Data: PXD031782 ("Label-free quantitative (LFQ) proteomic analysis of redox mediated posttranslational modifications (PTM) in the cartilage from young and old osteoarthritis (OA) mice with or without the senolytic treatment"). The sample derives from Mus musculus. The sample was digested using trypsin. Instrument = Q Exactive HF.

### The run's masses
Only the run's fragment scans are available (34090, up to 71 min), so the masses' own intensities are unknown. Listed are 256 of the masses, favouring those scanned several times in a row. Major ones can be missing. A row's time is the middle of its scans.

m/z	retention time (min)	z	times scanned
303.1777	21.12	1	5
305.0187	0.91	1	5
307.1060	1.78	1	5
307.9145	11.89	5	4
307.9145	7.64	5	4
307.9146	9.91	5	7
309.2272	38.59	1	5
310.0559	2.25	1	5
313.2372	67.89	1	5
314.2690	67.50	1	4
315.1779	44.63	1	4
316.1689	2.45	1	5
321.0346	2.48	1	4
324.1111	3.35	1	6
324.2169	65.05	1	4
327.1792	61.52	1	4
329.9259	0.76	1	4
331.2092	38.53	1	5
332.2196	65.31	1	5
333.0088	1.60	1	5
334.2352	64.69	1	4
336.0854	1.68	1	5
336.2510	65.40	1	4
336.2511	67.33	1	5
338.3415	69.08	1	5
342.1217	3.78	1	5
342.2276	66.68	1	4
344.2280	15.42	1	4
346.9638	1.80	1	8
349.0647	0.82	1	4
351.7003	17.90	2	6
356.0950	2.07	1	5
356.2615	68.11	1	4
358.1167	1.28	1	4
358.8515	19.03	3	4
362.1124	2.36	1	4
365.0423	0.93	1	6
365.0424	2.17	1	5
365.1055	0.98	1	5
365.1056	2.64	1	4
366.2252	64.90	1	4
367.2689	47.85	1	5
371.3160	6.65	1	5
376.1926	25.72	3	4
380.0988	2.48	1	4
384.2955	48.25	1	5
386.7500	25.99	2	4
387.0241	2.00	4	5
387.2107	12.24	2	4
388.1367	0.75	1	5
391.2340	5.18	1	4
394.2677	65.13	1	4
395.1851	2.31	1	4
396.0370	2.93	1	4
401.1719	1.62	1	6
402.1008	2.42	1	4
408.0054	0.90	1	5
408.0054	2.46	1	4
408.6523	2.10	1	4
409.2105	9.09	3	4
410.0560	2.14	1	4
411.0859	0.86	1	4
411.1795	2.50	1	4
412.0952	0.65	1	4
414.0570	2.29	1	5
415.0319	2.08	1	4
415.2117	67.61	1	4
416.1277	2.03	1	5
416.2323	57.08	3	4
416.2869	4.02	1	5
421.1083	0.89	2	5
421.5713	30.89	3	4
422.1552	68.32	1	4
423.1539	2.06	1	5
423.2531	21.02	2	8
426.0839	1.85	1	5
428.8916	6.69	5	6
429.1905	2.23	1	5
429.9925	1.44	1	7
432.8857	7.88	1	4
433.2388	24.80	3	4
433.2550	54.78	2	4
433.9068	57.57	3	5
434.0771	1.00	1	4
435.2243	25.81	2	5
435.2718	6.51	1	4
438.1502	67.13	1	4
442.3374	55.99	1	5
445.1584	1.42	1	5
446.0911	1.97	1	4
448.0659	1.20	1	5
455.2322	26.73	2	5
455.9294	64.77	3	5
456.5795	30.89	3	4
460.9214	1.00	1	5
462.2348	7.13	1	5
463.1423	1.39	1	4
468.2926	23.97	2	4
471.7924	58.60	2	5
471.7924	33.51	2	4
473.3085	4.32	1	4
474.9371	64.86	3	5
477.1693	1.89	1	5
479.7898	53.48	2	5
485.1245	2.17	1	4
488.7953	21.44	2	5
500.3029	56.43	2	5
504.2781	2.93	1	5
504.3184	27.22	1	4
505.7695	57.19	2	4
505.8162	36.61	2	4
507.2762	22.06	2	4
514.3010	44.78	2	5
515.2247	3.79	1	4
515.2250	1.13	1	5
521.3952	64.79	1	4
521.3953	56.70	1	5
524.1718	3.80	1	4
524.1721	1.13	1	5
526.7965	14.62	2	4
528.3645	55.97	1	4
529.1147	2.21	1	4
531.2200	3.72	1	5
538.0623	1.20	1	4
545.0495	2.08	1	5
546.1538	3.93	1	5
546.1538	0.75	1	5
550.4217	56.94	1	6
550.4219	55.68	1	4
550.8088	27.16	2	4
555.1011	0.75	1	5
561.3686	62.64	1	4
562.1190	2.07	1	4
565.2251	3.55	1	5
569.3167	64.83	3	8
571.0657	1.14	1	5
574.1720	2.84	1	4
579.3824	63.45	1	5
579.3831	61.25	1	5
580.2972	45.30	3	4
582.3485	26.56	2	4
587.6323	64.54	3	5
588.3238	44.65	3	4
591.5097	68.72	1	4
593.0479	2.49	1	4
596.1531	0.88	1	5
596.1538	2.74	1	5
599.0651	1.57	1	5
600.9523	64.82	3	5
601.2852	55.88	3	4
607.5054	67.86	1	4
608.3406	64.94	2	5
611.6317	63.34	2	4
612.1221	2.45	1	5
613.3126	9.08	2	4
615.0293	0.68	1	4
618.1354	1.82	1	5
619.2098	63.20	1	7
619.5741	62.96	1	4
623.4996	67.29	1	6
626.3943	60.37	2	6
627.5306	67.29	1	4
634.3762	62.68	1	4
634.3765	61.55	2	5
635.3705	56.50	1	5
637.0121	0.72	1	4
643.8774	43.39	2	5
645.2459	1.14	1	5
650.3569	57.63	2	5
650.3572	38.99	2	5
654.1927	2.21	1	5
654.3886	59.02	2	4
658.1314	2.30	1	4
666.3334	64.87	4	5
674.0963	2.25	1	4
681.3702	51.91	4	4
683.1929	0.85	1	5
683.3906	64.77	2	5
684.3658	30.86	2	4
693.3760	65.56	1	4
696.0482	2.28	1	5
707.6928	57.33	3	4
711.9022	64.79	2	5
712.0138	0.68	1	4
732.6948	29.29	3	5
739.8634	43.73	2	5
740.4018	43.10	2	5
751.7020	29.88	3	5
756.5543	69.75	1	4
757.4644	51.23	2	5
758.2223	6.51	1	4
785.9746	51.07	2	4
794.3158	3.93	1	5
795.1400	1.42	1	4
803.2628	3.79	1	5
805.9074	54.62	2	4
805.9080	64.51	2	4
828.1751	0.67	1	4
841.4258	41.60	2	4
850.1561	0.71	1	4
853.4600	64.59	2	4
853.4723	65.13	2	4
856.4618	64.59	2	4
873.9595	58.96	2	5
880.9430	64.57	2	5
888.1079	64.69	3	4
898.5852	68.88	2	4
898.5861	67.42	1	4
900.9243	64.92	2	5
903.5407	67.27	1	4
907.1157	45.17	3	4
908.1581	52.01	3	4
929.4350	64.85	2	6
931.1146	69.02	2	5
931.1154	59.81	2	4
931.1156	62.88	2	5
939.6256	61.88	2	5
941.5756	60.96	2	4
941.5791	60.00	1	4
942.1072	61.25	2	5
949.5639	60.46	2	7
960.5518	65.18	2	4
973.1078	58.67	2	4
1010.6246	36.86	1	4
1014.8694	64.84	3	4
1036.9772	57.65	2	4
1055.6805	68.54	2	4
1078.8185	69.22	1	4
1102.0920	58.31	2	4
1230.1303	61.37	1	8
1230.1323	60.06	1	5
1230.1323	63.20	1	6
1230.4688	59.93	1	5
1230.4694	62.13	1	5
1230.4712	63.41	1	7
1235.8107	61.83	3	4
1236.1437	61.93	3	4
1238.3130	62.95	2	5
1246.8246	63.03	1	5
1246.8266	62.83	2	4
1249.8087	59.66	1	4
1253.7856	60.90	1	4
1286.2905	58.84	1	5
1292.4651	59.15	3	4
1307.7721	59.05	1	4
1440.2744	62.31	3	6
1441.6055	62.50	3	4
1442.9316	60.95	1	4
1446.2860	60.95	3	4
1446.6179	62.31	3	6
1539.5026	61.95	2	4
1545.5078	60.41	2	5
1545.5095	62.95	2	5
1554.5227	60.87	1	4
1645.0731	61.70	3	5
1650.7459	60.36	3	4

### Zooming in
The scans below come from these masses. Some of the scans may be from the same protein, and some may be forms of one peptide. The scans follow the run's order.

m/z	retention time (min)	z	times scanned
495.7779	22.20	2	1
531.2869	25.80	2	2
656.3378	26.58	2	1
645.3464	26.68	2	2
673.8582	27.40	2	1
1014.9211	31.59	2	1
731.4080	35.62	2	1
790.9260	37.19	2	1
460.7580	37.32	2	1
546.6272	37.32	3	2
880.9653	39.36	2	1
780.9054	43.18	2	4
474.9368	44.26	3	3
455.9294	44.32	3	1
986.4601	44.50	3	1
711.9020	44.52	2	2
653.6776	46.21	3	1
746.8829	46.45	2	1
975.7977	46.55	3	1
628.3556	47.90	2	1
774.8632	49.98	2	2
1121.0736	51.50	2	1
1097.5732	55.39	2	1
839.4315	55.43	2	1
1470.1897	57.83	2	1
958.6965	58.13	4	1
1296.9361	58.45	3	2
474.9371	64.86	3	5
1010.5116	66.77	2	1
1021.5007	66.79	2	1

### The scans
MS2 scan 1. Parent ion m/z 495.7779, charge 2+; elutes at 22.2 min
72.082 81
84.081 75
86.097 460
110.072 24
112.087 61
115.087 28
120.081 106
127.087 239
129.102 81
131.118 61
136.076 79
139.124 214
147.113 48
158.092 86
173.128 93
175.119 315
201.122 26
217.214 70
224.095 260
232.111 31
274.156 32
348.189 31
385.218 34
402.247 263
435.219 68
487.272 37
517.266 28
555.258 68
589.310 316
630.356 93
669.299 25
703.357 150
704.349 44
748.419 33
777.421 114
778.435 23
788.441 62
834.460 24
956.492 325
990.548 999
Assigned peaks: {"p": 990.55, "imm(L/I)": 86.10, "b4": 589.31, "y1": 175.12, "y3": 402.25, "b5": 703.36, "y6": 777.42, "imm(F)": 120.08, "y5": 630.36, "y1-17": 158.09, "imm(R-17)": 112.09, "p-17^2": 487.27, "y3-17": 385.22, "y4": 517.27}
Best match: [+57.0215]-RFIDNLR (more likely than not, 70%); anything else (less likely, 30%)
Source protein: Collagen alpha-1(VI) chain (Col6a1, Q04857), if the peptide is right

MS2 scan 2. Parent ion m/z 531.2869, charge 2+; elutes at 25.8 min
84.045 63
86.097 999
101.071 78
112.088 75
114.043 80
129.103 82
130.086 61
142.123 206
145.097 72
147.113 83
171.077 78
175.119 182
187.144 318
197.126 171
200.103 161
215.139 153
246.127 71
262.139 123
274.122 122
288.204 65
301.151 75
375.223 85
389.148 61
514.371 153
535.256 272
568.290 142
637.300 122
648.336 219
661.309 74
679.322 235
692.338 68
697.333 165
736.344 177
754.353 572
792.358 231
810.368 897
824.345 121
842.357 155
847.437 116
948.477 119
Assigned peaks: {"imm(L/I)": 86.10, "a2": 187.14, "y4": 535.26, "y5": 648.34, "b2-18": 197.13, "b2": 215.14, "y2": 262.14, "y8": 948.48, "y7": 847.44, "y3": 375.22, "y1": 147.11, "y1-18": 129.10, "imm(Q)": 101.07, "TAQ internal": 301.15, "imm(Q-17)": 84.05, "C[+57.0215]ID internal": 389.15, "y1-17": 130.09}
Best match: ITAQIC[+57.0215]IDK (almost certain, 99%)
Source protein: Collagen alpha-1(VI) chain (Col6a1, Q04857)

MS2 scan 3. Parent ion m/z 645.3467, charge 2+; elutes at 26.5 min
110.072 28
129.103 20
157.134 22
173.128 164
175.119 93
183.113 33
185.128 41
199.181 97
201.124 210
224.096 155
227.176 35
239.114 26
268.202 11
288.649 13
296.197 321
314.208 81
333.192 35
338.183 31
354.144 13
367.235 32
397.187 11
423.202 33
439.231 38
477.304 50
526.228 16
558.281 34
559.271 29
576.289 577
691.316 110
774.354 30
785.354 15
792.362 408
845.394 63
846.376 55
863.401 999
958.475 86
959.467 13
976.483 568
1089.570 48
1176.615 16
Assigned peaks: {"y7": 863.40, "y4": 576.29, "y8": 976.48, "y6": 792.36, "b3-18": 296.20, "b2": 201.12, "a2": 173.13, "y5": 691.32, "II-28 internal": 199.18, "y1": 175.12, "y8-18": 958.48, "b3": 314.21, "y7-18": 845.39, "y7-17": 846.38, "y9": 1089.57, "IA internal": 185.13, "y3": 439.23, "II internal": 227.18, "y4-18": 558.28, "b2-18": 183.11, "y7-18^2": 423.20, "y2": 338.18, "y6-18": 774.35, "imm(H)": 110.07, "HT internal": 239.11, "IA-28 internal": 157.13, "TDH internal": 354.14, "y8-17": 959.47}
Best match: LSIIATDHTYR (almost certain, 99%)
Source protein: Collagen alpha-1(VI) chain (Col6a1, Q04857)

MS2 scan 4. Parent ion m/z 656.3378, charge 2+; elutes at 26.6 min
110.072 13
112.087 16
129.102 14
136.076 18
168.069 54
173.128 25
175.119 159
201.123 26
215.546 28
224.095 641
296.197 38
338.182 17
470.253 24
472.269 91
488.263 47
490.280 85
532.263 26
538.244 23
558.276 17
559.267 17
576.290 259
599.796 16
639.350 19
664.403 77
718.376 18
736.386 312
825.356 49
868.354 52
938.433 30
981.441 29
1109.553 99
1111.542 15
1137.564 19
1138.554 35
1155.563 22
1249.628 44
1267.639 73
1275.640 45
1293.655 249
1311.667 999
Compared with scan 3, the neutral mass is about 21.98 Da heavier. Shared peaks include scan 3's b2, y1, y2 and y4. Shifted by that mass: scan 3's y9 to 1111.54.
Assigned peaks: {"p": 1311.67, "b7": 736.39, "y4": 576.29, "y1": 175.12, "y7-17": 868.35, "b3-18": 296.20, "y8-17": 981.44, "b2": 201.12, "a2": 173.13, "b10": 1137.56, "b7-18": 718.38, "imm(Y)": 136.08, "y2": 338.18, "y4-18": 558.28, "y4-17": 559.27, "y10^2": 599.80, "imm(R-17)": 112.09, "y9": 1111.54, "imm(H)": 110.07}
Best match: LSIIATDHTYR, carrying a sodium ion in place of a proton (+21.982 Da) at an undetermined site (highly likely, 90%)
Source protein: Collagen alpha-1(VI) chain (Col6a1, Q04857)

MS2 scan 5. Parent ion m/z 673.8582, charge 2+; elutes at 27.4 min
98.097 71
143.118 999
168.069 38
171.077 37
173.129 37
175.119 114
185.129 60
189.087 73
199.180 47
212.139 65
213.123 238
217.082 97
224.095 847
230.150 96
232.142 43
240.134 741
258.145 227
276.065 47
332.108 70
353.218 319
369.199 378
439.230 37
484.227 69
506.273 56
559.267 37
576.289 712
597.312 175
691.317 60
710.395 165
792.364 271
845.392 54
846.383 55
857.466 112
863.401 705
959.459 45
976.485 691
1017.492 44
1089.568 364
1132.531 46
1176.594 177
Relative to scan 3, this peptide measures about 57.02 Da heavier. The peaks in common include scan 3's y1, y3, y4, y5, y6, y7, y8 and y9. Shifted by that mass: that scan's b2 to 258.15.
Assigned peaks: {"a1": 143.12, "b2-18": 240.13, "y4": 576.29, "y7": 863.40, "y8": 976.49, "y9": 1089.57, "b3-18": 353.22, "y6": 792.36, "b2": 258.15, "y10": 1176.59, "y1": 175.12, "TD internal": 217.08, "a2": 230.15, "TD-28 internal": 189.09, "IA internal": 185.13, "y5": 691.32, "y7-18": 845.39, "y8-17": 959.46, "y4-17": 559.27, "y3": 439.23}
Best match: [+57.0215]-LSIIATDHTYR (highly likely, 85%); anything else (less likely, 15%)
Source protein: Collagen alpha-1(VI) chain (Col6a1, Q04857)

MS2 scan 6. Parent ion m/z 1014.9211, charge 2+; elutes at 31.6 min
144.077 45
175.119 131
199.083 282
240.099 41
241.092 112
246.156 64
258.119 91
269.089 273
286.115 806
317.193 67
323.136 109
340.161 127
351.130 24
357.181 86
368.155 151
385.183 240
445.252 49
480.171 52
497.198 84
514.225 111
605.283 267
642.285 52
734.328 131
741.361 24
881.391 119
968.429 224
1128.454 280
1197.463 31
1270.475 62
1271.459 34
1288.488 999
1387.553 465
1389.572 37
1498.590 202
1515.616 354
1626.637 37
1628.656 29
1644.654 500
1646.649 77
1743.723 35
Assigned peaks: {"y10": 1288.49, "b2": 286.12, "y13": 1644.65, "y11": 1387.55, "y12": 1515.62, "y9": 1128.45, "b2-17": 269.09, "y5": 605.28, "b3": 385.18, "y8": 968.43, "y12-17": 1498.59, "b3-17": 368.16, "y1": 175.12, "y6": 734.33, "y7": 881.39, "b4": 514.23, "a2": 258.12, "b4-17": 497.20, "y3": 317.19, "y2": 246.16, "y10-18": 1270.48, "b5": 642.29, "y4": 445.25, "a1": 144.08, "y13-18": 1626.64, "y14": 1743.72, "y10-17": 1271.46}
Best match: [+57.0215]-NNVEQVC[+57.0215]C[+57.0215]SFEC[+57.0215]QAAR (about even, 45%); anything else (about even, 55%)
Source protein: Collagen alpha-1(VI) chain (Col6a1, Q04857), if the peptide is right

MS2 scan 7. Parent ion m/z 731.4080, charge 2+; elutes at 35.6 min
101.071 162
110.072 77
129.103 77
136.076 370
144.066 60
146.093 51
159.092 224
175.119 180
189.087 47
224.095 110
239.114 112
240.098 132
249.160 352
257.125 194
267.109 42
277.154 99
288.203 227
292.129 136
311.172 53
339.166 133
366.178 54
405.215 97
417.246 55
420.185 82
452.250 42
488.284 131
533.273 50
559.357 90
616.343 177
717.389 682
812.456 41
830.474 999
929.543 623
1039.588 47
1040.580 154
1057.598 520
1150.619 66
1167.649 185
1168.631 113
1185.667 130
Assigned peaks: {"y7": 830.47, "y6": 717.39, "y8": 929.54, "y9": 1057.60, "imm(Y)": 136.08, "a2": 249.16, "y2": 288.20, "QQ internal": 257.13, "y10-18": 1167.65, "y1": 175.12, "y5": 616.34, "imm(Q)": 101.07, "y9-17": 1040.58, "YQ internal": 292.13, "y4": 488.28, "y10": 1185.67, "y10-17": 1168.63, "b2": 277.15, "b3": 405.22, "YQQ internal": 420.19, "y3": 417.25, "b4": 533.27, "y9-18": 1039.59, "y7-18": 812.46}
Best match: LYQQVLTQAELR (almost certain, 99%)
Source protein: Spectrin beta chain, erythrocytic (Sptb, P15508)

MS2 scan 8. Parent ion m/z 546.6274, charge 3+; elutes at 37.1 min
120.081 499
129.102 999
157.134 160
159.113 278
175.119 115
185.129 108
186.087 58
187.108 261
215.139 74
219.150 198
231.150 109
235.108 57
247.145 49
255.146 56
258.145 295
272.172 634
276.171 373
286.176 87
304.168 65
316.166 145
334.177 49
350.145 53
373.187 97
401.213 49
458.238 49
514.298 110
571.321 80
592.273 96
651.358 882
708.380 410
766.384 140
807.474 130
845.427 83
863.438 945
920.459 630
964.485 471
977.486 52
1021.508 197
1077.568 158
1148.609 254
Assigned peaks: no ion series assigned
Best match: no reliable match

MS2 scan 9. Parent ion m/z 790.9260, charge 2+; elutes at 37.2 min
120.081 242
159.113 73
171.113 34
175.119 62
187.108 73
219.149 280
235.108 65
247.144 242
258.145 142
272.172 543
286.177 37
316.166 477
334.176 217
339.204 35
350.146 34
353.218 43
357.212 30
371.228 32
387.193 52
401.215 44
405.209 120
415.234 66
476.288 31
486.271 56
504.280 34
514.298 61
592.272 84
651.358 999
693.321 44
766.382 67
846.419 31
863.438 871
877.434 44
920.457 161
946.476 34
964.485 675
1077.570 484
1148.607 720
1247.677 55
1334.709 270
Assigned peaks: {"y5": 651.36, "y7": 863.44, "y10": 1148.61, "y8": 964.49, "y2": 272.17, "y9": 1077.57, "b3-18": 316.17, "a2": 219.15, "y12": 1334.71, "b2": 247.14, "imm(F)": 120.08, "b3": 334.18, "SVA internal": 258.15, "PDHLE internal": 592.27, "SV internal": 187.11, "SV-28 internal": 159.11, "y6": 766.38, "b4-18": 415.23, "FS internal": 235.11, "y1": 175.12, "y4": 514.30, "b5-18": 486.27, "y11": 1247.68, "y3": 401.22, "AIT internal": 286.18, "PDH internal": 350.15, "b5": 504.28, "y8-18": 946.48, "VA internal": 171.11, "SVAI internal": 371.23, "y7-17": 846.42, "a5": 476.29}
Best match: VFSVAITPDHLEPR (almost certain, 99%)
Source protein: Collagen alpha-1(VI) chain (Col6a1, Q04857)

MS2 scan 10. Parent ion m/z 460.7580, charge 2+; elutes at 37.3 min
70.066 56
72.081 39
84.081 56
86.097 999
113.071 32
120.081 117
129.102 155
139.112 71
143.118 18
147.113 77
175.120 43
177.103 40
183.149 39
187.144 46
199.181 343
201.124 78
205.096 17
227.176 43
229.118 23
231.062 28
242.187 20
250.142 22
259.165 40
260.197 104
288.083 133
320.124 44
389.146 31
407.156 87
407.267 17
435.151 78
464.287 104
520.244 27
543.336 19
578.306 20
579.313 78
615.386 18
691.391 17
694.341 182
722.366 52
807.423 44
Assigned peaks: {"imm(L/I)": 86.10, "a2": 199.18, "y6": 694.34, "y1-18": 129.10, "DDG internal": 288.08, "imm(F)": 120.08, "y2": 260.20, "y4": 464.29, "LD-28 internal": 201.12, "y5": 579.31, "DDGF internal": 435.15, "y1": 147.11, "imm(K-17)": 84.08, "y7": 807.42, "DGF internal": 320.12, "b2": 227.18, "GF-28 internal": 177.10, "DD internal": 231.06, "LD internal": 229.12, "y2-18": 242.19, "y3": 407.27, "GF internal": 205.10}
Best match: LLDDGFLK (almost certain, 99%)
Source protein: Collagen alpha-1(VI) chain (Col6a1, Q04857)

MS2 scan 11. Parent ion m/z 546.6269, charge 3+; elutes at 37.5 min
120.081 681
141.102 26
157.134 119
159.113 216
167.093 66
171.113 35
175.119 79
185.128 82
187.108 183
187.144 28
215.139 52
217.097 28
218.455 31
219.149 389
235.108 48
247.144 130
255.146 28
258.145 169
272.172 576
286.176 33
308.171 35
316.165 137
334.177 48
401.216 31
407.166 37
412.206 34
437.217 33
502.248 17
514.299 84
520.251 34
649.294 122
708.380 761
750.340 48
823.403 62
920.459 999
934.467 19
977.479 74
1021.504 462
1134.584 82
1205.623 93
Against scan 9, the neutral mass is about 57.02 Da heavier. Shared peaks include that scan's b2, b3, y1, y2, y3 and y4. Moved by the same mass: scan 9's y5 to 708.38, y6 to 823.40, y7 to 920.46, y8 to 1021.50, y9 to 1134.58.
Assigned peaks: {"y7": 920.46, "y5": 708.38, "imm(F)": 120.08, "y2": 272.17, "y8": 1021.50, "a2": 219.15, "SV-28 internal": 159.11, "SV internal": 187.11, "SVA internal": 258.15, "b3-18": 316.17, "b2": 247.14, "PDH[+57.0215]LE internal": 649.29, "AI-28 internal": 157.13, "y10": 1205.62, "y4": 514.30, "AI internal": 185.13, "y9": 1134.58, "y1": 175.12, "y6": 823.40, "IT internal": 215.14, "FS internal": 235.11, "b3": 334.18, "PDH[+57.0215] internal": 407.17, "VA internal": 171.11, "H[+57.0215]L internal": 308.17, "y6^2": 412.21, "PDH[+57.0215]L internal": 520.25, "AIT internal": 286.18, "H[+57.0215]LE internal": 437.22, "y3": 401.22, "y2-17": 255.15, "IT-28 internal": 187.14, "FS-18 internal": 217.10, "y8-18^2": 502.25}
Best match: VFSVAITPDH[+57.0215]LEPR (highly likely, 90%)
Source protein: Collagen alpha-1(VI) chain (Col6a1, Q04857)

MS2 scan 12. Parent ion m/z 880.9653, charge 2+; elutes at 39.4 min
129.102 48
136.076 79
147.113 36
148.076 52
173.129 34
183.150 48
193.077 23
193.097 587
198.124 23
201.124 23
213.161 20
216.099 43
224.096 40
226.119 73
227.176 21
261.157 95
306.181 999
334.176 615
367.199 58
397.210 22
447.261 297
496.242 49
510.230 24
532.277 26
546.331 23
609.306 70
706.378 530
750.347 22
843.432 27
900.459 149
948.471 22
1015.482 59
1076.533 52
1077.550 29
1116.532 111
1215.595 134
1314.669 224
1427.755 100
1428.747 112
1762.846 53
Assigned peaks: {"a2": 306.18, "b2": 334.18, "a1": 193.10, "y6": 706.38, "b3": 447.26, "y12": 1314.67, "y8": 900.46, "y11": 1215.60, "y13 13C": 1428.75, "y10": 1116.53, "y13": 1427.76, "imm(Y)": 136.08, "y9": 1015.48, "y3": 367.20, "y4": 496.24, "y1-18": 129.10, "y1": 147.11, "VT-28 internal": 173.13, "y7": 843.43, "b4": 546.33, "VT internal": 201.12, "PLEG internal": 397.21, "LI internal": 227.18, "IV internal": 213.16}
Best match: [+57.0215]-YLIVVTDGHPLEGYK (more likely than not, 70%); anything else (less likely, 30%)
Source protein: Collagen alpha-1(VI) chain (Col6a1, Q04857), if the peptide is right

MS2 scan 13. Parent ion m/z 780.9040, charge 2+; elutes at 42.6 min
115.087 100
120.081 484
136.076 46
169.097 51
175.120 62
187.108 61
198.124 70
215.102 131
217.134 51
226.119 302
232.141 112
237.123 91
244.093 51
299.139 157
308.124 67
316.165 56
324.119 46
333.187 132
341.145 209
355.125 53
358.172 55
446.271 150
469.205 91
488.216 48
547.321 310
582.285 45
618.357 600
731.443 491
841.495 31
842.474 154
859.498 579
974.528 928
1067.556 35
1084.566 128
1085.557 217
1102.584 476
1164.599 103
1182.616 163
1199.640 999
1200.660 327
Assigned peaks: {"y11": 1199.64, "y9": 974.53, "y6": 618.36, "y8": 859.50, "y7": 731.44, "imm(F)": 120.08, "y10": 1102.58, "y5": 547.32, "PQ internal": 226.12, "y10-17": 1085.56, "PQD internal": 341.15, "y11-17": 1182.62, "y8-17": 842.47, "y4": 446.27, "y3": 333.19, "b2": 215.10, "y10-18": 1084.57, "y2": 232.14, "PQDQ internal": 469.21, "PQ-28 internal": 198.12, "y1": 175.12, "a2": 187.11, "y3-17": 316.17, "QD internal": 244.09, "DFPQ internal": 488.22, "PQDQL internal": 582.29, "y8-18": 841.50}
Best match: VDFPQDQLATLTGR (almost certain, 99%)
Source protein: Malate dehydrogenase, mitochondrial (Mdh2, P08249)

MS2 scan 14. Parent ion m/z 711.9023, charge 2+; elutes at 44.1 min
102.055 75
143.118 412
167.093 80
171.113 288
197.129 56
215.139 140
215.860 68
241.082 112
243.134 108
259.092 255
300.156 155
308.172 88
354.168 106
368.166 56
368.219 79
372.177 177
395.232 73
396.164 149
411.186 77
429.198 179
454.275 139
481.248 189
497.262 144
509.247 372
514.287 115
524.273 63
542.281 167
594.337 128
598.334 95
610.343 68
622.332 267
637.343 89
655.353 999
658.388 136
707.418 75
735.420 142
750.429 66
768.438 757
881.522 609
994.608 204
Assigned peaks: {"y6": 655.35, "y8": 881.52, "a2": 143.12, "b2": 171.11, "EE internal": 259.09, "y9": 994.61, "b4": 429.20, "LEE internal": 372.18, "b5": 542.28, "b3": 300.16, "GGSH[+57.0215] internal": 396.16, "LE-28 internal": 215.14, "y3": 454.28, "a5": 514.29, "EE-18 internal": 241.08, "LE internal": 243.13, "LEE-18 internal": 354.17, "y5": 598.33, "H[+57.0215]L internal": 308.17, "b4-18": 411.19, "imm(E)": 102.06, "b7-18": 750.43, "b5-18": 524.27}
Best match: GLEELLIGGSH[+57.0215]LK (more likely than not, 70%); anything else (less likely, 30%)
Source protein: Collagen alpha-1(VI) chain (Col6a1, Q04857), if the peptide is right

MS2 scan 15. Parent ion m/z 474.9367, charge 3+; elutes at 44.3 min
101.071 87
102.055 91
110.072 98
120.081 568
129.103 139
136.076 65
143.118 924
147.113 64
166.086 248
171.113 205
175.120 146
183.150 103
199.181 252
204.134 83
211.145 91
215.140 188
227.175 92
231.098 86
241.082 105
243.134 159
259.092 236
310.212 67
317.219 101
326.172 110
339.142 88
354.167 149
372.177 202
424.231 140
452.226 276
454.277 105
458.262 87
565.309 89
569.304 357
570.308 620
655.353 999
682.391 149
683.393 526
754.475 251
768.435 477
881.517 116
Assigned peaks: {"y6": 655.35, "a2": 143.12, "y12^2": 683.39, "GSH[+57.0215]L internal": 452.23, "b2": 171.11, "LEE internal": 372.18, "LEE-18 internal": 354.17, "y1-18": 129.10, "y8": 881.52, "y3": 454.28, "imm(H)": 110.07, "imm(E)": 102.06, "GSH[+57.0215] internal": 339.14, "y1": 147.11}
Best match: GLEELLIGGSH[+57.0215]LK (about even, 60%); anything else (about even, 40%)
Source protein: Collagen alpha-1(VI) chain (Col6a1, Q04857), if the peptide is right

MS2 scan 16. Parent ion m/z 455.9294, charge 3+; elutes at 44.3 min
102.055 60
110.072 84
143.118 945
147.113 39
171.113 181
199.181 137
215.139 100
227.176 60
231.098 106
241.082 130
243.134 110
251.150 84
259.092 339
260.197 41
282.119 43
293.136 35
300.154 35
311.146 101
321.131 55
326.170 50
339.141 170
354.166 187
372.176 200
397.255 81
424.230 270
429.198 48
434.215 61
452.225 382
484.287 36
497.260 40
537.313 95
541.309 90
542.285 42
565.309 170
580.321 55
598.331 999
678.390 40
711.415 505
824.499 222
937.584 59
Assigned peaks: {"y6": 598.33, "a2": 143.12, "y7": 711.42, "EE internal": 259.09, "y8": 824.50, "LEE internal": 372.18, "LEE-18 internal": 354.17, "b2": 171.11, "GGSH internal": 339.14, "LL-28 internal": 199.18, "EE-18 internal": 241.08, "LE internal": 243.13, "EE-28 internal": 231.10, "LE-28 internal": 215.14, "y5": 541.31, "imm(H)": 110.07, "HL internal": 251.15, "y3": 397.26, "imm(E)": 102.06, "LL internal": 227.18, "y9": 937.58, "y6-18": 580.32, "b4": 429.20, "GSH internal": 282.12, "b5": 542.29, "y2": 260.20, "y1": 147.11, "y4": 484.29, "b3": 300.15}
Best match: GLEELLIGGSHLK (almost certain, 99%)
Source protein: Collagen alpha-1(VI) chain (Col6a1, Q04857)

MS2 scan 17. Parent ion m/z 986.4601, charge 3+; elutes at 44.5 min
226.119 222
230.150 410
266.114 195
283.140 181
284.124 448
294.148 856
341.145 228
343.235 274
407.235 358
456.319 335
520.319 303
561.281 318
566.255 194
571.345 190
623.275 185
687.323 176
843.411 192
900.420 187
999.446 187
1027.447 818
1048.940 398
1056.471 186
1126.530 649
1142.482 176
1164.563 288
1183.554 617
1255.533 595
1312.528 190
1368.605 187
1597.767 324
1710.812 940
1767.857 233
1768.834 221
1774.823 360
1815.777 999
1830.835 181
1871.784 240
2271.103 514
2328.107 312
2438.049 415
Assigned peaks: {"y2": 294.15, "b11": 1027.45, "b12": 1126.53, "b13": 1183.55, "y21-64": 2271.10, "b3": 284.12, "b24": 2438.05, "y2-64": 230.15, "b21^2": 1048.94, "y15": 1774.82, "y3": 407.24, "y4-64": 456.32, "PP[+15.9949]GHVG internal": 561.28, "y22-64": 2328.11, "y4": 520.32, "y3-64": 343.24, "y16-64": 1767.86, "b4": 341.15, "PQ internal": 226.12, "b3-18": 266.11, "b6": 566.26, "y5-64": 571.35, "b7": 623.28, "GPQ internal": 283.14}
Best match: GPEGPQGPP[+15.9949]GHVGPP[+15.9949]GP[+15.9949]DEC[+57.0215]EILDIIM[+15.9949]K (less likely, 20%); GPEGPQGPP[+15.9949]GHVGP[+15.9949]P[+15.9949]GPDEC[+57.0215]EILDIIM[+15.9949]K (less likely, 20%); anything else (about even, 60%)
Too few site-determining ions to place the modification firmly.
Source protein: Collagen alpha-1(VI) chain (Col6a1, Q04857), if the peptide is right

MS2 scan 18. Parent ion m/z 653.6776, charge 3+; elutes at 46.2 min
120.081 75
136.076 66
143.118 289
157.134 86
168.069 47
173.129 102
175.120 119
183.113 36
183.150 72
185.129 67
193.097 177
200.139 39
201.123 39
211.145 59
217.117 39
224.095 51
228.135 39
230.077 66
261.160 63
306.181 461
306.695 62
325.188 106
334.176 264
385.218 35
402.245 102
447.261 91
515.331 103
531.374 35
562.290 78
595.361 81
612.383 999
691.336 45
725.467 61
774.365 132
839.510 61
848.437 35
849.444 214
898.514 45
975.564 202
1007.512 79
Assigned peaks: {"y5": 612.38, "a2": 306.18, "a1": 143.12, "b2": 334.18, "b6-18": 774.37, "y1": 175.12, "NIP internal": 325.19, "y4": 515.33, "TV-28 internal": 173.13, "y3": 402.25, "b3": 447.26, "y5-17": 595.36, "b4": 562.29, "IP-28 internal": 183.15, "ND internal": 230.08, "imm(Y)": 136.08, "y5^2": 306.70, "y6": 725.47, "y7": 839.51, "IP internal": 211.15, "b5": 691.34, "TV internal": 201.12, "NI-28 internal": 200.14, "NI internal": 228.14, "TV-18 internal": 183.11, "y3-17": 385.22}
Best match: [+57.0215]-LYIDETVNDNIPLNLR (more likely than not, 75%); anything else (less likely, 25%)
Source protein: Fibrinogen beta chain (Fgb, Q8K0E8), if the peptide is right

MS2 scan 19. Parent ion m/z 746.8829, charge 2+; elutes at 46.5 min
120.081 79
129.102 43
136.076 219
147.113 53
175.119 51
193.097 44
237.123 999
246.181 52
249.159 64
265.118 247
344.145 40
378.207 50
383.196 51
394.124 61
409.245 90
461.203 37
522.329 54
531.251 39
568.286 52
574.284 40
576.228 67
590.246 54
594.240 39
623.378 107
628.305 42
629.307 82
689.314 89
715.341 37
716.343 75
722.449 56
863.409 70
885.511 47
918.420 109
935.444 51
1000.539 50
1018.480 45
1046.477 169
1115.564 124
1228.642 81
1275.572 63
Assigned peaks: {"a2": 237.12, "b2": 265.12, "imm(Y)": 136.08, "y9": 1115.56, "y5": 623.38, "y3": 409.25, "y10": 1228.64, "DDY internal": 394.12, "y6": 722.45, "y4": 522.33, "b5-18": 590.25, "y1": 147.11, "y2": 246.18, "y8": 1000.54, "b3": 378.21, "y7": 885.51, "y1-18": 129.10, "IDD internal": 344.15}
Best match: TYIDDYVTLYVK (almost certain, 99%)
Source protein: Beta-mannosidase (Manba, Q8K2I4)

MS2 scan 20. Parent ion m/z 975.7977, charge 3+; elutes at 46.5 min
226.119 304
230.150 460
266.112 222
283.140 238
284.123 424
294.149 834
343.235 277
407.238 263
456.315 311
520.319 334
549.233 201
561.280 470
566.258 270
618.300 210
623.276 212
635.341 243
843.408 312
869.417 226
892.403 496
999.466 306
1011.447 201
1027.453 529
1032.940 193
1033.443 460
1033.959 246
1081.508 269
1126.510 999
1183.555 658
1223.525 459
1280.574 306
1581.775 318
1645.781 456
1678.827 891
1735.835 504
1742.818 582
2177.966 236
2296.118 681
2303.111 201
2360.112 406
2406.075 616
Assigned peaks: {"b12": 1126.51, "y15-64": 1678.83, "y2": 294.15, "y22-64": 2296.12, "b13": 1183.56, "b24": 2406.08, "y15": 1742.82, "b11": 1027.45, "PP[+15.9949]GHVG internal": 561.28, "b21^2 13C": 1033.44, "y2-64": 230.15, "y14": 1645.78, "b3": 284.12, "y22": 2360.11, "y4": 520.32, "y14-64": 1581.78, "y4-64": 456.32, "a11": 999.47, "PQ internal": 226.12, "y3-64": 343.24, "b6": 566.26, "y3": 407.24, "y5": 635.34, "GPQ internal": 283.14, "b22": 2177.97, "b3-18": 266.11, "b7": 623.28, "b6-17": 549.23, "y21": 2303.11, "b21^2": 1032.94}
Best match: GPEGPQGPP[+15.9949]GHVGPPGPDEC[+57.0215]EILDIIM[+15.9949]K (less likely, 35%); anything else (more likely than not, 65%)
Source protein: Collagen alpha-1(VI) chain (Col6a1, Q04857), if the peptide is right

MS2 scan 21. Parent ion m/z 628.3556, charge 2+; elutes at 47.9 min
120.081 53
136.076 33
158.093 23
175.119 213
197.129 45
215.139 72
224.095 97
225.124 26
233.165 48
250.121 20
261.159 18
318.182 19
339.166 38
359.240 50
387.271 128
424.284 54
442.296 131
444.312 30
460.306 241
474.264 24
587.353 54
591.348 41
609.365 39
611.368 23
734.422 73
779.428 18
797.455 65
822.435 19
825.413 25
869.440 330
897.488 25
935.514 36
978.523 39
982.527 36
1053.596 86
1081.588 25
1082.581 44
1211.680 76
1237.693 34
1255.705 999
Assigned peaks: {"p": 1255.71, "b8": 869.44, "y1": 175.12, "y3": 387.27, "a10": 1053.60, "imm(F)": 120.08, "a2": 233.17, "y9-17": 978.52, "b9": 982.53, "b10": 1081.59, "y1-17": 158.09, "b3": 318.18, "y7-17": 822.44, "b2": 261.16}
Best match: IFGVTTLDIVR with a sodium ion in place of a proton (+21.982 Da); the site is not settled (highly likely, 90%)
Source protein: Malate dehydrogenase, mitochondrial (Mdh2, P08249)

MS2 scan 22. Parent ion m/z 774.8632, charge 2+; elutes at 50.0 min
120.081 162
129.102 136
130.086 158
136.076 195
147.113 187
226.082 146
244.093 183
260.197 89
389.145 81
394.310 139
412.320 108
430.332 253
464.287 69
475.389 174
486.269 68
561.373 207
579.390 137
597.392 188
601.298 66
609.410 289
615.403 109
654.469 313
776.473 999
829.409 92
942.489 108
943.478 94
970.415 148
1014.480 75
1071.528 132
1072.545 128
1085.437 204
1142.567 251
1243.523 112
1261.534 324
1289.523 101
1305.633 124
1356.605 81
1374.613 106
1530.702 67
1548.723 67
Relative to scan 10, the neutral mass is about 628.21 Da heavier. Shared peaks include that scan's y1, y2 and y4.
Assigned peaks: {"a11": 1261.53, "y10": 1142.57, "b9": 1085.44, "imm(Y)": 136.08, "y1": 147.11, "b2": 244.09, "imm(F)": 120.08, "y1-17": 130.09, "b2-18": 226.08, "y1-18": 129.10, "y9": 1071.53, "y11": 1305.63, "y8": 942.49, "b11": 1289.52, "y7": 829.41, "y2": 260.20, "b3-18": 389.15, "y4": 464.29, "p": 1548.72, "y5": 601.30}
Best match: ENYAELLDDGFLK plus a sodium ion in place of a proton (+21.982 Da), site not determined (highly likely, 90%)
Source protein: Collagen alpha-1(VI) chain (Col6a1, Q04857)

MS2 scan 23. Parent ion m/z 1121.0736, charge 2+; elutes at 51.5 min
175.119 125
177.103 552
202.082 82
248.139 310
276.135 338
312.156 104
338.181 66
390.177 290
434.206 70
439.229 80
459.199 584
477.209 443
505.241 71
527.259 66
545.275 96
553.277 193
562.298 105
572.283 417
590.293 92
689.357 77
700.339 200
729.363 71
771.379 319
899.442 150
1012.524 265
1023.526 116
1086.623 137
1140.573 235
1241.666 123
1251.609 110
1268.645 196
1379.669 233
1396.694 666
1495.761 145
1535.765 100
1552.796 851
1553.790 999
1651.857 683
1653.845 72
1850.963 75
Assigned peaks: {"y13 13C": 1553.79, "y13": 1552.80, "y14": 1651.86, "y11": 1396.69, "b4-18": 459.20, "a1": 177.10, "b4": 477.21, "b5-18": 572.28, "b2": 276.14, "y6": 771.38, "a2": 248.14, "b3": 390.18, "y8": 1012.52, "y9": 1140.57, "y11-17": 1379.67, "y5": 700.34, "y10": 1268.65, "y4": 553.28, "y7": 899.44, "y12": 1495.76, "y1": 175.12, "y10-17": 1251.61, "a5": 562.30, "y13-17": 1535.77, "b5": 590.29, "NS internal": 202.08, "y3": 439.23, "b6": 689.36, "b7-17": 729.36, "AFNT internal": 434.21, "y2": 338.18}
Best match: [+57.0215]-FANSLVGVQQQLQAFNTYR (more likely than not, 70%); anything else (less likely, 30%)
Source protein: Spectrin beta chain, non-erythrocytic 1 (Sptbn1, Q62261), if the peptide is right

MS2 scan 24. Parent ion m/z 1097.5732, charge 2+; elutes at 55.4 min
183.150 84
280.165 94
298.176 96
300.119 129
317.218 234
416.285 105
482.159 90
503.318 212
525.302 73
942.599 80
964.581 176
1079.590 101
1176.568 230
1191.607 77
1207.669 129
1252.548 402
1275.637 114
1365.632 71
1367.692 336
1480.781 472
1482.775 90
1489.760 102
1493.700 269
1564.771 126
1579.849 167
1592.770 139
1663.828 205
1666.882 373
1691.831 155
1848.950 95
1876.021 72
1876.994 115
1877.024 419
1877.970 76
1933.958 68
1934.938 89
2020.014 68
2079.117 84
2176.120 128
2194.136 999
Assigned peaks: {"p": 2194.14, "y14": 1480.78, "y18": 1877.02, "b12": 1252.55, "y16": 1666.88, "y13": 1367.69, "b14": 1493.70, "y3": 317.22, "y5": 503.32, "a16": 1663.83, "y15": 1579.85, "b16": 1691.83, "b15": 1592.77, "y12": 1207.67, "b3-18": 300.12, "a15": 1564.77, "y4": 416.29, "PLS internal": 298.18, "PLS-18 internal": 280.17, "b19": 1934.94, "y20": 2079.12, "y9": 942.60, "b13": 1365.63}
Best match: DTTPLSVLC[+57.0215]GADIQVVSVGIK and a sodium ion in place of a proton (+21.982 Da), position not fixed by the fragments (highly likely, 90%)
Source protein: Collagen alpha-1(VI) chain (Col6a1, Q04857)

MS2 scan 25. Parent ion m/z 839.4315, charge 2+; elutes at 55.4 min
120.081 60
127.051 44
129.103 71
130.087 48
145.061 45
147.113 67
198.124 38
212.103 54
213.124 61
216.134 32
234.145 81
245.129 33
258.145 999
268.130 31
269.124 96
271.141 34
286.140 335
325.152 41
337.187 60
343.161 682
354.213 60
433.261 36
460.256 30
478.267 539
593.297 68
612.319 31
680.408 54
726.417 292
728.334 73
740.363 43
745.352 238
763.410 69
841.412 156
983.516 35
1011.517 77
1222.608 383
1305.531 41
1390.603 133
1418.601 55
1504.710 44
Assigned peaks: {"a2": 258.15, "b3": 343.16, "y4": 478.27, "y11": 1222.61, "b2": 286.14, "y7": 841.41, "PNG internal": 269.12, "y2": 234.15, "y9": 1011.52, "y1-18": 129.10, "y5": 593.30, "y1": 147.11, "imm(F)": 120.08, "PN internal": 212.10, "y1-17": 130.09, "a1": 145.06, "y6": 740.36, "b3-18": 325.15, "PF internal": 245.13, "y2-18": 216.13, "b2-18": 268.13, "y4-18": 460.26}
Best match: [+57.0215]-DIGLPNGLTFDPFSK (about even, 60%); D[+57.0215]IGLPNGLTFDPFSK (less likely, 5%); anything else (less likely, 35%)
Too few site-determining ions to place the modification firmly.
Source protein: Nidogen-2 (Nid2, O88322), if the peptide is right

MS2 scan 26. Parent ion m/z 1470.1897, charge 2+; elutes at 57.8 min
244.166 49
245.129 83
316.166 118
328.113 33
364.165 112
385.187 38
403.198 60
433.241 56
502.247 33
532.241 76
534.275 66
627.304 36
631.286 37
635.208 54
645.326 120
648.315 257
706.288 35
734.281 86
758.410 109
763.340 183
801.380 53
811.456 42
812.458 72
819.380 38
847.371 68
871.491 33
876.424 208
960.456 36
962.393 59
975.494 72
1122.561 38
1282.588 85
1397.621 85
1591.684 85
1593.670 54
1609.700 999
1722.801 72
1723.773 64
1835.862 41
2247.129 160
Assigned peaks: {"y14": 1609.70, "y6": 648.32, "y8": 876.42, "y7": 763.34, "PFASEL internal": 645.33, "PFA internal": 316.17, "y3": 364.17, "PDDC[+57.0215]FV internal": 734.28, "y11": 1282.59, "y12": 1397.62, "y14-18": 1591.68, "PF internal": 245.13, "PFASE internal": 532.24, "y9": 975.49, "y5": 534.28, "SPFA internal": 403.20, "y16": 1835.86, "y10": 1122.56, "y6-17": 631.29, "PDD internal": 328.11}
Best match: VADSSPFASELLIPDDC[+57.0215]FVLDNGLC[+57.0215]GK (highly likely, 90%)
Source protein: a variant or close relative of Macrophage-capping protein (Capg, P24452)

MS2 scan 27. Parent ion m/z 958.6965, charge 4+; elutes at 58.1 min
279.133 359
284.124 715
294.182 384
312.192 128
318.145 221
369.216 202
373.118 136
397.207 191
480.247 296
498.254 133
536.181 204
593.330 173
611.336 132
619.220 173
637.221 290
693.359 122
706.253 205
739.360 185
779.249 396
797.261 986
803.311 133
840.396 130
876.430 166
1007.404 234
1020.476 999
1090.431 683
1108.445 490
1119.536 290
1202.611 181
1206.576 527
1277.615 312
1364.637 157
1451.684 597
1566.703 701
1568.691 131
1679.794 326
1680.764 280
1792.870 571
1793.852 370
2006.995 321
Assigned peaks: {"y9": 1020.48, "b6": 797.26, "PAD internal": 284.12, "y15": 1566.70, "b9-18": 1090.43, "y14": 1451.68, "y17": 1792.87, "y11": 1206.58, "b9": 1108.45, "b6-18": 779.25, "PIT-18 internal": 294.18, "y16": 1679.79, "y19": 2007.00, "y12": 1277.62, "b5": 637.22, "y10": 1119.54, "b8": 1007.40, "b4": 536.18, "PADI internal": 397.21, "y6": 739.36, "b5-18": 619.22, "y7": 876.43, "y13": 1364.64, "b3": 373.12, "PADIT internal": 498.25, "PADITI internal": 611.34, "y16^2": 840.40, "PIT internal": 312.19}
Best match: C[+57.0215]PDYTC[+57.0215]PITFSSPADITILLDSSASVGSHNFETTK (almost certain, 99%)
Source protein: Collagen alpha-1(VI) chain (Col6a1, Q04857)

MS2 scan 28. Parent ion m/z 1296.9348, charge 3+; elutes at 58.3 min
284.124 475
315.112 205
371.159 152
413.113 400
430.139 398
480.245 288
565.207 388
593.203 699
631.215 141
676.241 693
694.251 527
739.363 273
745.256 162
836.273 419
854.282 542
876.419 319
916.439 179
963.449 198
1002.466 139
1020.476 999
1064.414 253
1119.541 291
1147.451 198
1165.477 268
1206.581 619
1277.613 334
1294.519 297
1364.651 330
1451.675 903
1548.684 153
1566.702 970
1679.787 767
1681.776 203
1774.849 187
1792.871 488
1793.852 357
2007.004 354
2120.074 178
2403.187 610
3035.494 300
Against scan 27, this peptide measures about 57.03 Da heavier. The peaks in common include that scan's y11, y12, y13, y14, y15, y16, y17 and y19. Moved by the same mass: that scan's b3 to 430.14, b4 to 593.20, b5 to 694.25, b6 to 854.28, b8 to 1064.41.
Assigned peaks: {"y9": 1020.48, "y15": 1566.70, "y14": 1451.68, "y16": 1679.79, "b4": 593.20, "b5-18": 676.24, "y11": 1206.58, "y23": 2403.19, "b6": 854.28, "b5": 694.25, "y17": 1792.87, "PAD internal": 284.12, "b6-18": 836.27, "b3": 430.14, "a4": 565.21, "y19": 2007.00, "y12": 1277.61, "y13": 1364.65, "y7": 876.42, "y29": 3035.49, "b10-18": 1294.52, "y10": 1119.54, "y6": 739.36, "b9": 1165.48, "b8": 1064.41, "b2": 315.11, "b9-18": 1147.45, "y8": 963.45, "y17-18": 1774.85, "y20": 2120.07, "y15-18": 1548.68, "y9-18": 1002.47}
Best match: [+57.0215]-C[+57.0215]PDYTC[+57.0215]PITFSSPADITILLDSSASVGSHNFETTK (more likely than not, 75%); anything else (less likely, 25%)
Source protein: Collagen alpha-1(VI) chain (Col6a1, Q04857), if the peptide is right

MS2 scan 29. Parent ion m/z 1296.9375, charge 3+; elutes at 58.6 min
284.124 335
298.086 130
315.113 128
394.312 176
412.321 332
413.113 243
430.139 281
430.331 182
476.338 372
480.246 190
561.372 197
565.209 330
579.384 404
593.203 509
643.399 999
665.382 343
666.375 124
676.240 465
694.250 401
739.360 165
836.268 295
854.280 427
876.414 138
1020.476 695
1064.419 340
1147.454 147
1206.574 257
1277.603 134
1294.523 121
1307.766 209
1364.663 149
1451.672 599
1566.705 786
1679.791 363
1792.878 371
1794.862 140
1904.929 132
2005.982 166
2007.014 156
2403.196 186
Against scan 27, this peptide measures about 57.03 Da heavier. Recurring here: scan 27's y11, y12, y13, y14, y15, y16, y17 and y19. Shifted by that mass: scan 27's b4 to 593.20, b5 to 694.25, b6 to 854.28, b8 to 1064.42.
Assigned peaks: {"y15": 1566.71, "y9": 1020.48, "y14": 1451.67, "b4": 593.20, "b5-18": 676.24, "b6": 854.28, "b5": 694.25, "y17": 1792.88, "y16": 1679.79, "b8": 1064.42, "PAD internal": 284.12, "a4": 565.21, "b6-18": 836.27, "b3": 430.14, "y11": 1206.57, "y23": 2403.20, "y6": 739.36, "y19": 2007.01, "y13": 1364.66, "b9-18": 1147.45, "y7": 876.41, "y12": 1277.60, "b2": 315.11, "b10-18": 1294.52}
Best match: [+57.0215]-C[+57.0215]PDYTC[+57.0215]PITFSSPADITILLDSSASVGSHNFETTK (more likely than not, 75%); anything else (less likely, 25%)
Source protein: Collagen alpha-1(VI) chain (Col6a1, Q04857), if the peptide is right

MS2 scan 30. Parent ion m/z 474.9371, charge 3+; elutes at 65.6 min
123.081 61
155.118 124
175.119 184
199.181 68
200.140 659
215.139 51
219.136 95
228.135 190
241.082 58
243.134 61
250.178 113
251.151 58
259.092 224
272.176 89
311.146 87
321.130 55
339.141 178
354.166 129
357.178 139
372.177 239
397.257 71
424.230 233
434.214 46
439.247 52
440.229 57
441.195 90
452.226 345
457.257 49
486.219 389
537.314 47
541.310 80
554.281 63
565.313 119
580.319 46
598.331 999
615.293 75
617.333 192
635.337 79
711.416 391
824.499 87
Compared with scan 16, the neutral mass is about 57.02 Da heavier. Recurring here: that scan's y3, y5, y6, y7 and y8. Shifted by that mass: that scan's b2 to 228.14, b3 to 357.18, b4 to 486.22.
Assigned peaks: {"y6": 598.33, "a2": 200.14, "y7": 711.42, "b4": 486.22, "LEE internal": 372.18, "EE internal": 259.09, "b2": 228.14, "GGSH internal": 339.14, "b3": 357.18, "LEE-18 internal": 354.17, "y8": 824.50, "y5": 541.31, "y3": 397.26, "LE internal": 243.13, "HL internal": 251.15, "EE-18 internal": 241.08, "LE-28 internal": 215.14, "y6-18": 580.32}
Best match: [+57.0215]-GLEELLIGGSHLK (more likely than not, 75%); anything else (less likely, 25%)
Source protein: Collagen alpha-1(VI) chain (Col6a1, Q04857), if the peptide is right

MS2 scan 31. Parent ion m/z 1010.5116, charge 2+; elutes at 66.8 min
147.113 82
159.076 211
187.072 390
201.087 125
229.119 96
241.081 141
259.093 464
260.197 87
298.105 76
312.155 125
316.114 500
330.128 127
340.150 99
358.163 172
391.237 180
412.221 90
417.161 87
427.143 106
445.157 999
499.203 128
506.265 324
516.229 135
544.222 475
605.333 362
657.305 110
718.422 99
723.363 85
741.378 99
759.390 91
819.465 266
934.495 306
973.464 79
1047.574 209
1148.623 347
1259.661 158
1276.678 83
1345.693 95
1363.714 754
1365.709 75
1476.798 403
Assigned peaks: {"b4": 445.16, "y12": 1363.71, "b3": 316.11, "b5": 544.22, "EE internal": 259.09, "y13": 1476.80, "b2": 187.07, "y5": 605.33, "y10": 1148.62, "y4": 506.27, "y8": 934.50, "y7": 819.47, "a2": 159.08, "y9": 1047.57, "y3": 391.24, "EEV internal": 358.16, "y11-17": 1259.66, "EE-18 internal": 241.08, "a5": 516.23, "AEE internal": 330.13, "AE internal": 201.09, "b6": 657.31, "b4-18": 427.14, "EEV-18 internal": 340.15, "y6": 718.42, "EV internal": 229.12, "y12-18": 1345.69, "y2": 260.20, "a4": 417.16, "y11": 1276.68, "y1": 147.11, "b3-18": 298.11}
Best match: DAEEVISQTIDTIVDMIK (almost certain, 99%)
Source protein: Collagen alpha-1(VI) chain (Col6a1, Q04857)

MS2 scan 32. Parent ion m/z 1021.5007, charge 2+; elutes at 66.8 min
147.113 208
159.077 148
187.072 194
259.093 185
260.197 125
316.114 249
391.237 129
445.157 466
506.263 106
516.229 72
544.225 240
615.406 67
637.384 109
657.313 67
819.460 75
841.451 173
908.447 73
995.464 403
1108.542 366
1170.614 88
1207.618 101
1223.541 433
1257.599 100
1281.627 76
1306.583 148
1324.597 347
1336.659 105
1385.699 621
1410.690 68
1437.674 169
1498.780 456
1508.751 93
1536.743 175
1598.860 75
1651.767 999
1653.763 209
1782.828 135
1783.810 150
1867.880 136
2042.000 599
Relative to scan 31, the neutral mass is about 21.98 Da heavier. Shared peaks include scan 31's b4, b5, b6, y1, y2, y3, y4 and y7. Shifted by that mass: scan 31's y10 to 1170.61, y12 to 1385.70, y13 to 1498.78.
Assigned peaks: {"b15": 1651.77, "y12": 1385.70, "p": 2042.00, "b4": 445.16, "y13": 1498.78, "b11": 1223.54, "b12": 1324.60, "b3": 316.11, "b5": 544.23, "y1": 147.11, "b2": 187.07, "EE internal": 259.09, "b14": 1536.74, "b13": 1437.67, "b12-18": 1306.58, "a2": 159.08, "y3": 391.24, "y2": 260.20, "y4": 506.26, "a14": 1508.75, "y10": 1170.61, "y11-17": 1281.63, "y7": 819.46, "a5": 516.23, "b6": 657.31}
Best match: DAEEVISQTIDTIVDMIK with a sodium ion in place of a proton (+21.982 Da) (unlocalised) (highly likely, 90%)
Source protein: Collagen alpha-1(VI) chain (Col6a1, Q04857)

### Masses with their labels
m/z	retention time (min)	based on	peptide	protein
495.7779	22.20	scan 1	[+57.0215]-RFIDNLR (uncertain)	Col6a1, if the peptide is right
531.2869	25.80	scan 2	ITAQIC[+57.0215]IDK	Col6a1
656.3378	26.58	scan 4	LSIIATDHTYR with a sodium ion in place of a proton (+21.982 Da) (unlocalised)	Col6a1
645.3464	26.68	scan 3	LSIIATDHTYR	Col6a1
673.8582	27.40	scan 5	[+57.0215]-LSIIATDHTYR	Col6a1
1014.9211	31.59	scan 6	[+57.0215]-NNVEQVC[+57.0215]C[+57.0215]SFEC[+57.0215]QAAR (only a guess)	Col6a1, if the peptide is right
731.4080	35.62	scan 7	LYQQVLTQAELR	Sptb
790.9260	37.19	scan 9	VFSVAITPDHLEPR	Col6a1
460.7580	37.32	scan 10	LLDDGFLK	Col6a1
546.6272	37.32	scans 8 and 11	VFSVAITPDH[+57.0215]LEPR	Col6a1
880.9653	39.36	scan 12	[+57.0215]-YLIVVTDGHPLEGYK (uncertain)	Col6a1, if the peptide is right
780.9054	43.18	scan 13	VDFPQDQLATLTGR	Mdh2
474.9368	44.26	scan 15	GLEELLIGGSH[+57.0215]LK (uncertain)	Col6a1, if the peptide is right
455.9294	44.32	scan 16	GLEELLIGGSHLK	Col6a1
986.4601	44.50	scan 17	GPEGPQGPP[+15.9949]GHVGPP[+15.9949]GP[+15.9949]DEC[+57.0215]EILDIIM[+15.9949]K (only a guess)	Col6a1, if the peptide is right
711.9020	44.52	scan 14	GLEELLIGGSH[+57.0215]LK (uncertain)	Col6a1, if the peptide is right
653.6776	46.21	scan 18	[+57.0215]-LYIDETVNDNIPLNLR (uncertain)	Fgb, if the peptide is right
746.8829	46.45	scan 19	TYIDDYVTLYVK	Manba
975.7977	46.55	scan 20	GPEGPQGPP[+15.9949]GHVGPPGPDEC[+57.0215]EILDIIM[+15.9949]K (only a guess)	Col6a1, if the peptide is right
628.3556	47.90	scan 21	IFGVTTLDIVR with a sodium ion in place of a proton (+21.982 Da) (unlocalised)	Mdh2
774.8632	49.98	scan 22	ENYAELLDDGFLK with a sodium ion in place of a proton (+21.982 Da); the site is not settled	Col6a1
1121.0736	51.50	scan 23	[+57.0215]-FANSLVGVQQQLQAFNTYR (uncertain)	Sptbn1, if the peptide is right
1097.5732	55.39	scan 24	DTTPLSVLC[+57.0215]GADIQVVSVGIK plus a sodium ion in place of a proton (+21.982 Da), site not determined	Col6a1
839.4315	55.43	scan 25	[+57.0215]-DIGLPNGLTFDPFSK (uncertain)	Nid2, if the peptide is right
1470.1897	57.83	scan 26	VADSSPFASELLIPDDC[+57.0215]FVLDNGLC[+57.0215]GK	a variant or close relative of Capg
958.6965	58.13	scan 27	C[+57.0215]PDYTC[+57.0215]PITFSSPADITILLDSSASVGSHNFETTK	Col6a1
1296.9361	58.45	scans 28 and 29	[+57.0215]-C[+57.0215]PDYTC[+57.0215]PITFSSPADITILLDSSASVGSHNFETTK (uncertain)	Col6a1, if the peptide is right
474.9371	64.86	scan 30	[+57.0215]-GLEELLIGGSHLK (uncertain)	Col6a1, if the peptide is right
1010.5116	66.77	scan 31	DAEEVISQTIDTIVDMIK	Col6a1
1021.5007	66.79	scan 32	DAEEVISQTIDTIVDMIK + a sodium ion in place of a proton (+21.982 Da) (site open)	Col6a1

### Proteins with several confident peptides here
- Scans 2, 3, 4, 5, 9, 10, 11, 16, 22, 24, 27, 31 and 32: 9 peptides of Collagen alpha-1(VI) chain (Col6a1, Q04857). These scans cover residues 135-147, 185-209, 222-239, 736-756, 788-800, 802-810 and 812-846 of its 1025 residues. Scans 1, 6, 12, 14, 15, 17, 20, 28, 29 and 30 may belong here too.
- Scans 13 and 21: 2 peptides of Malate dehydrogenase, mitochondrial (Mdh2, P08249). These scans cover residues 166-176 and 216-229 of its 338 residues.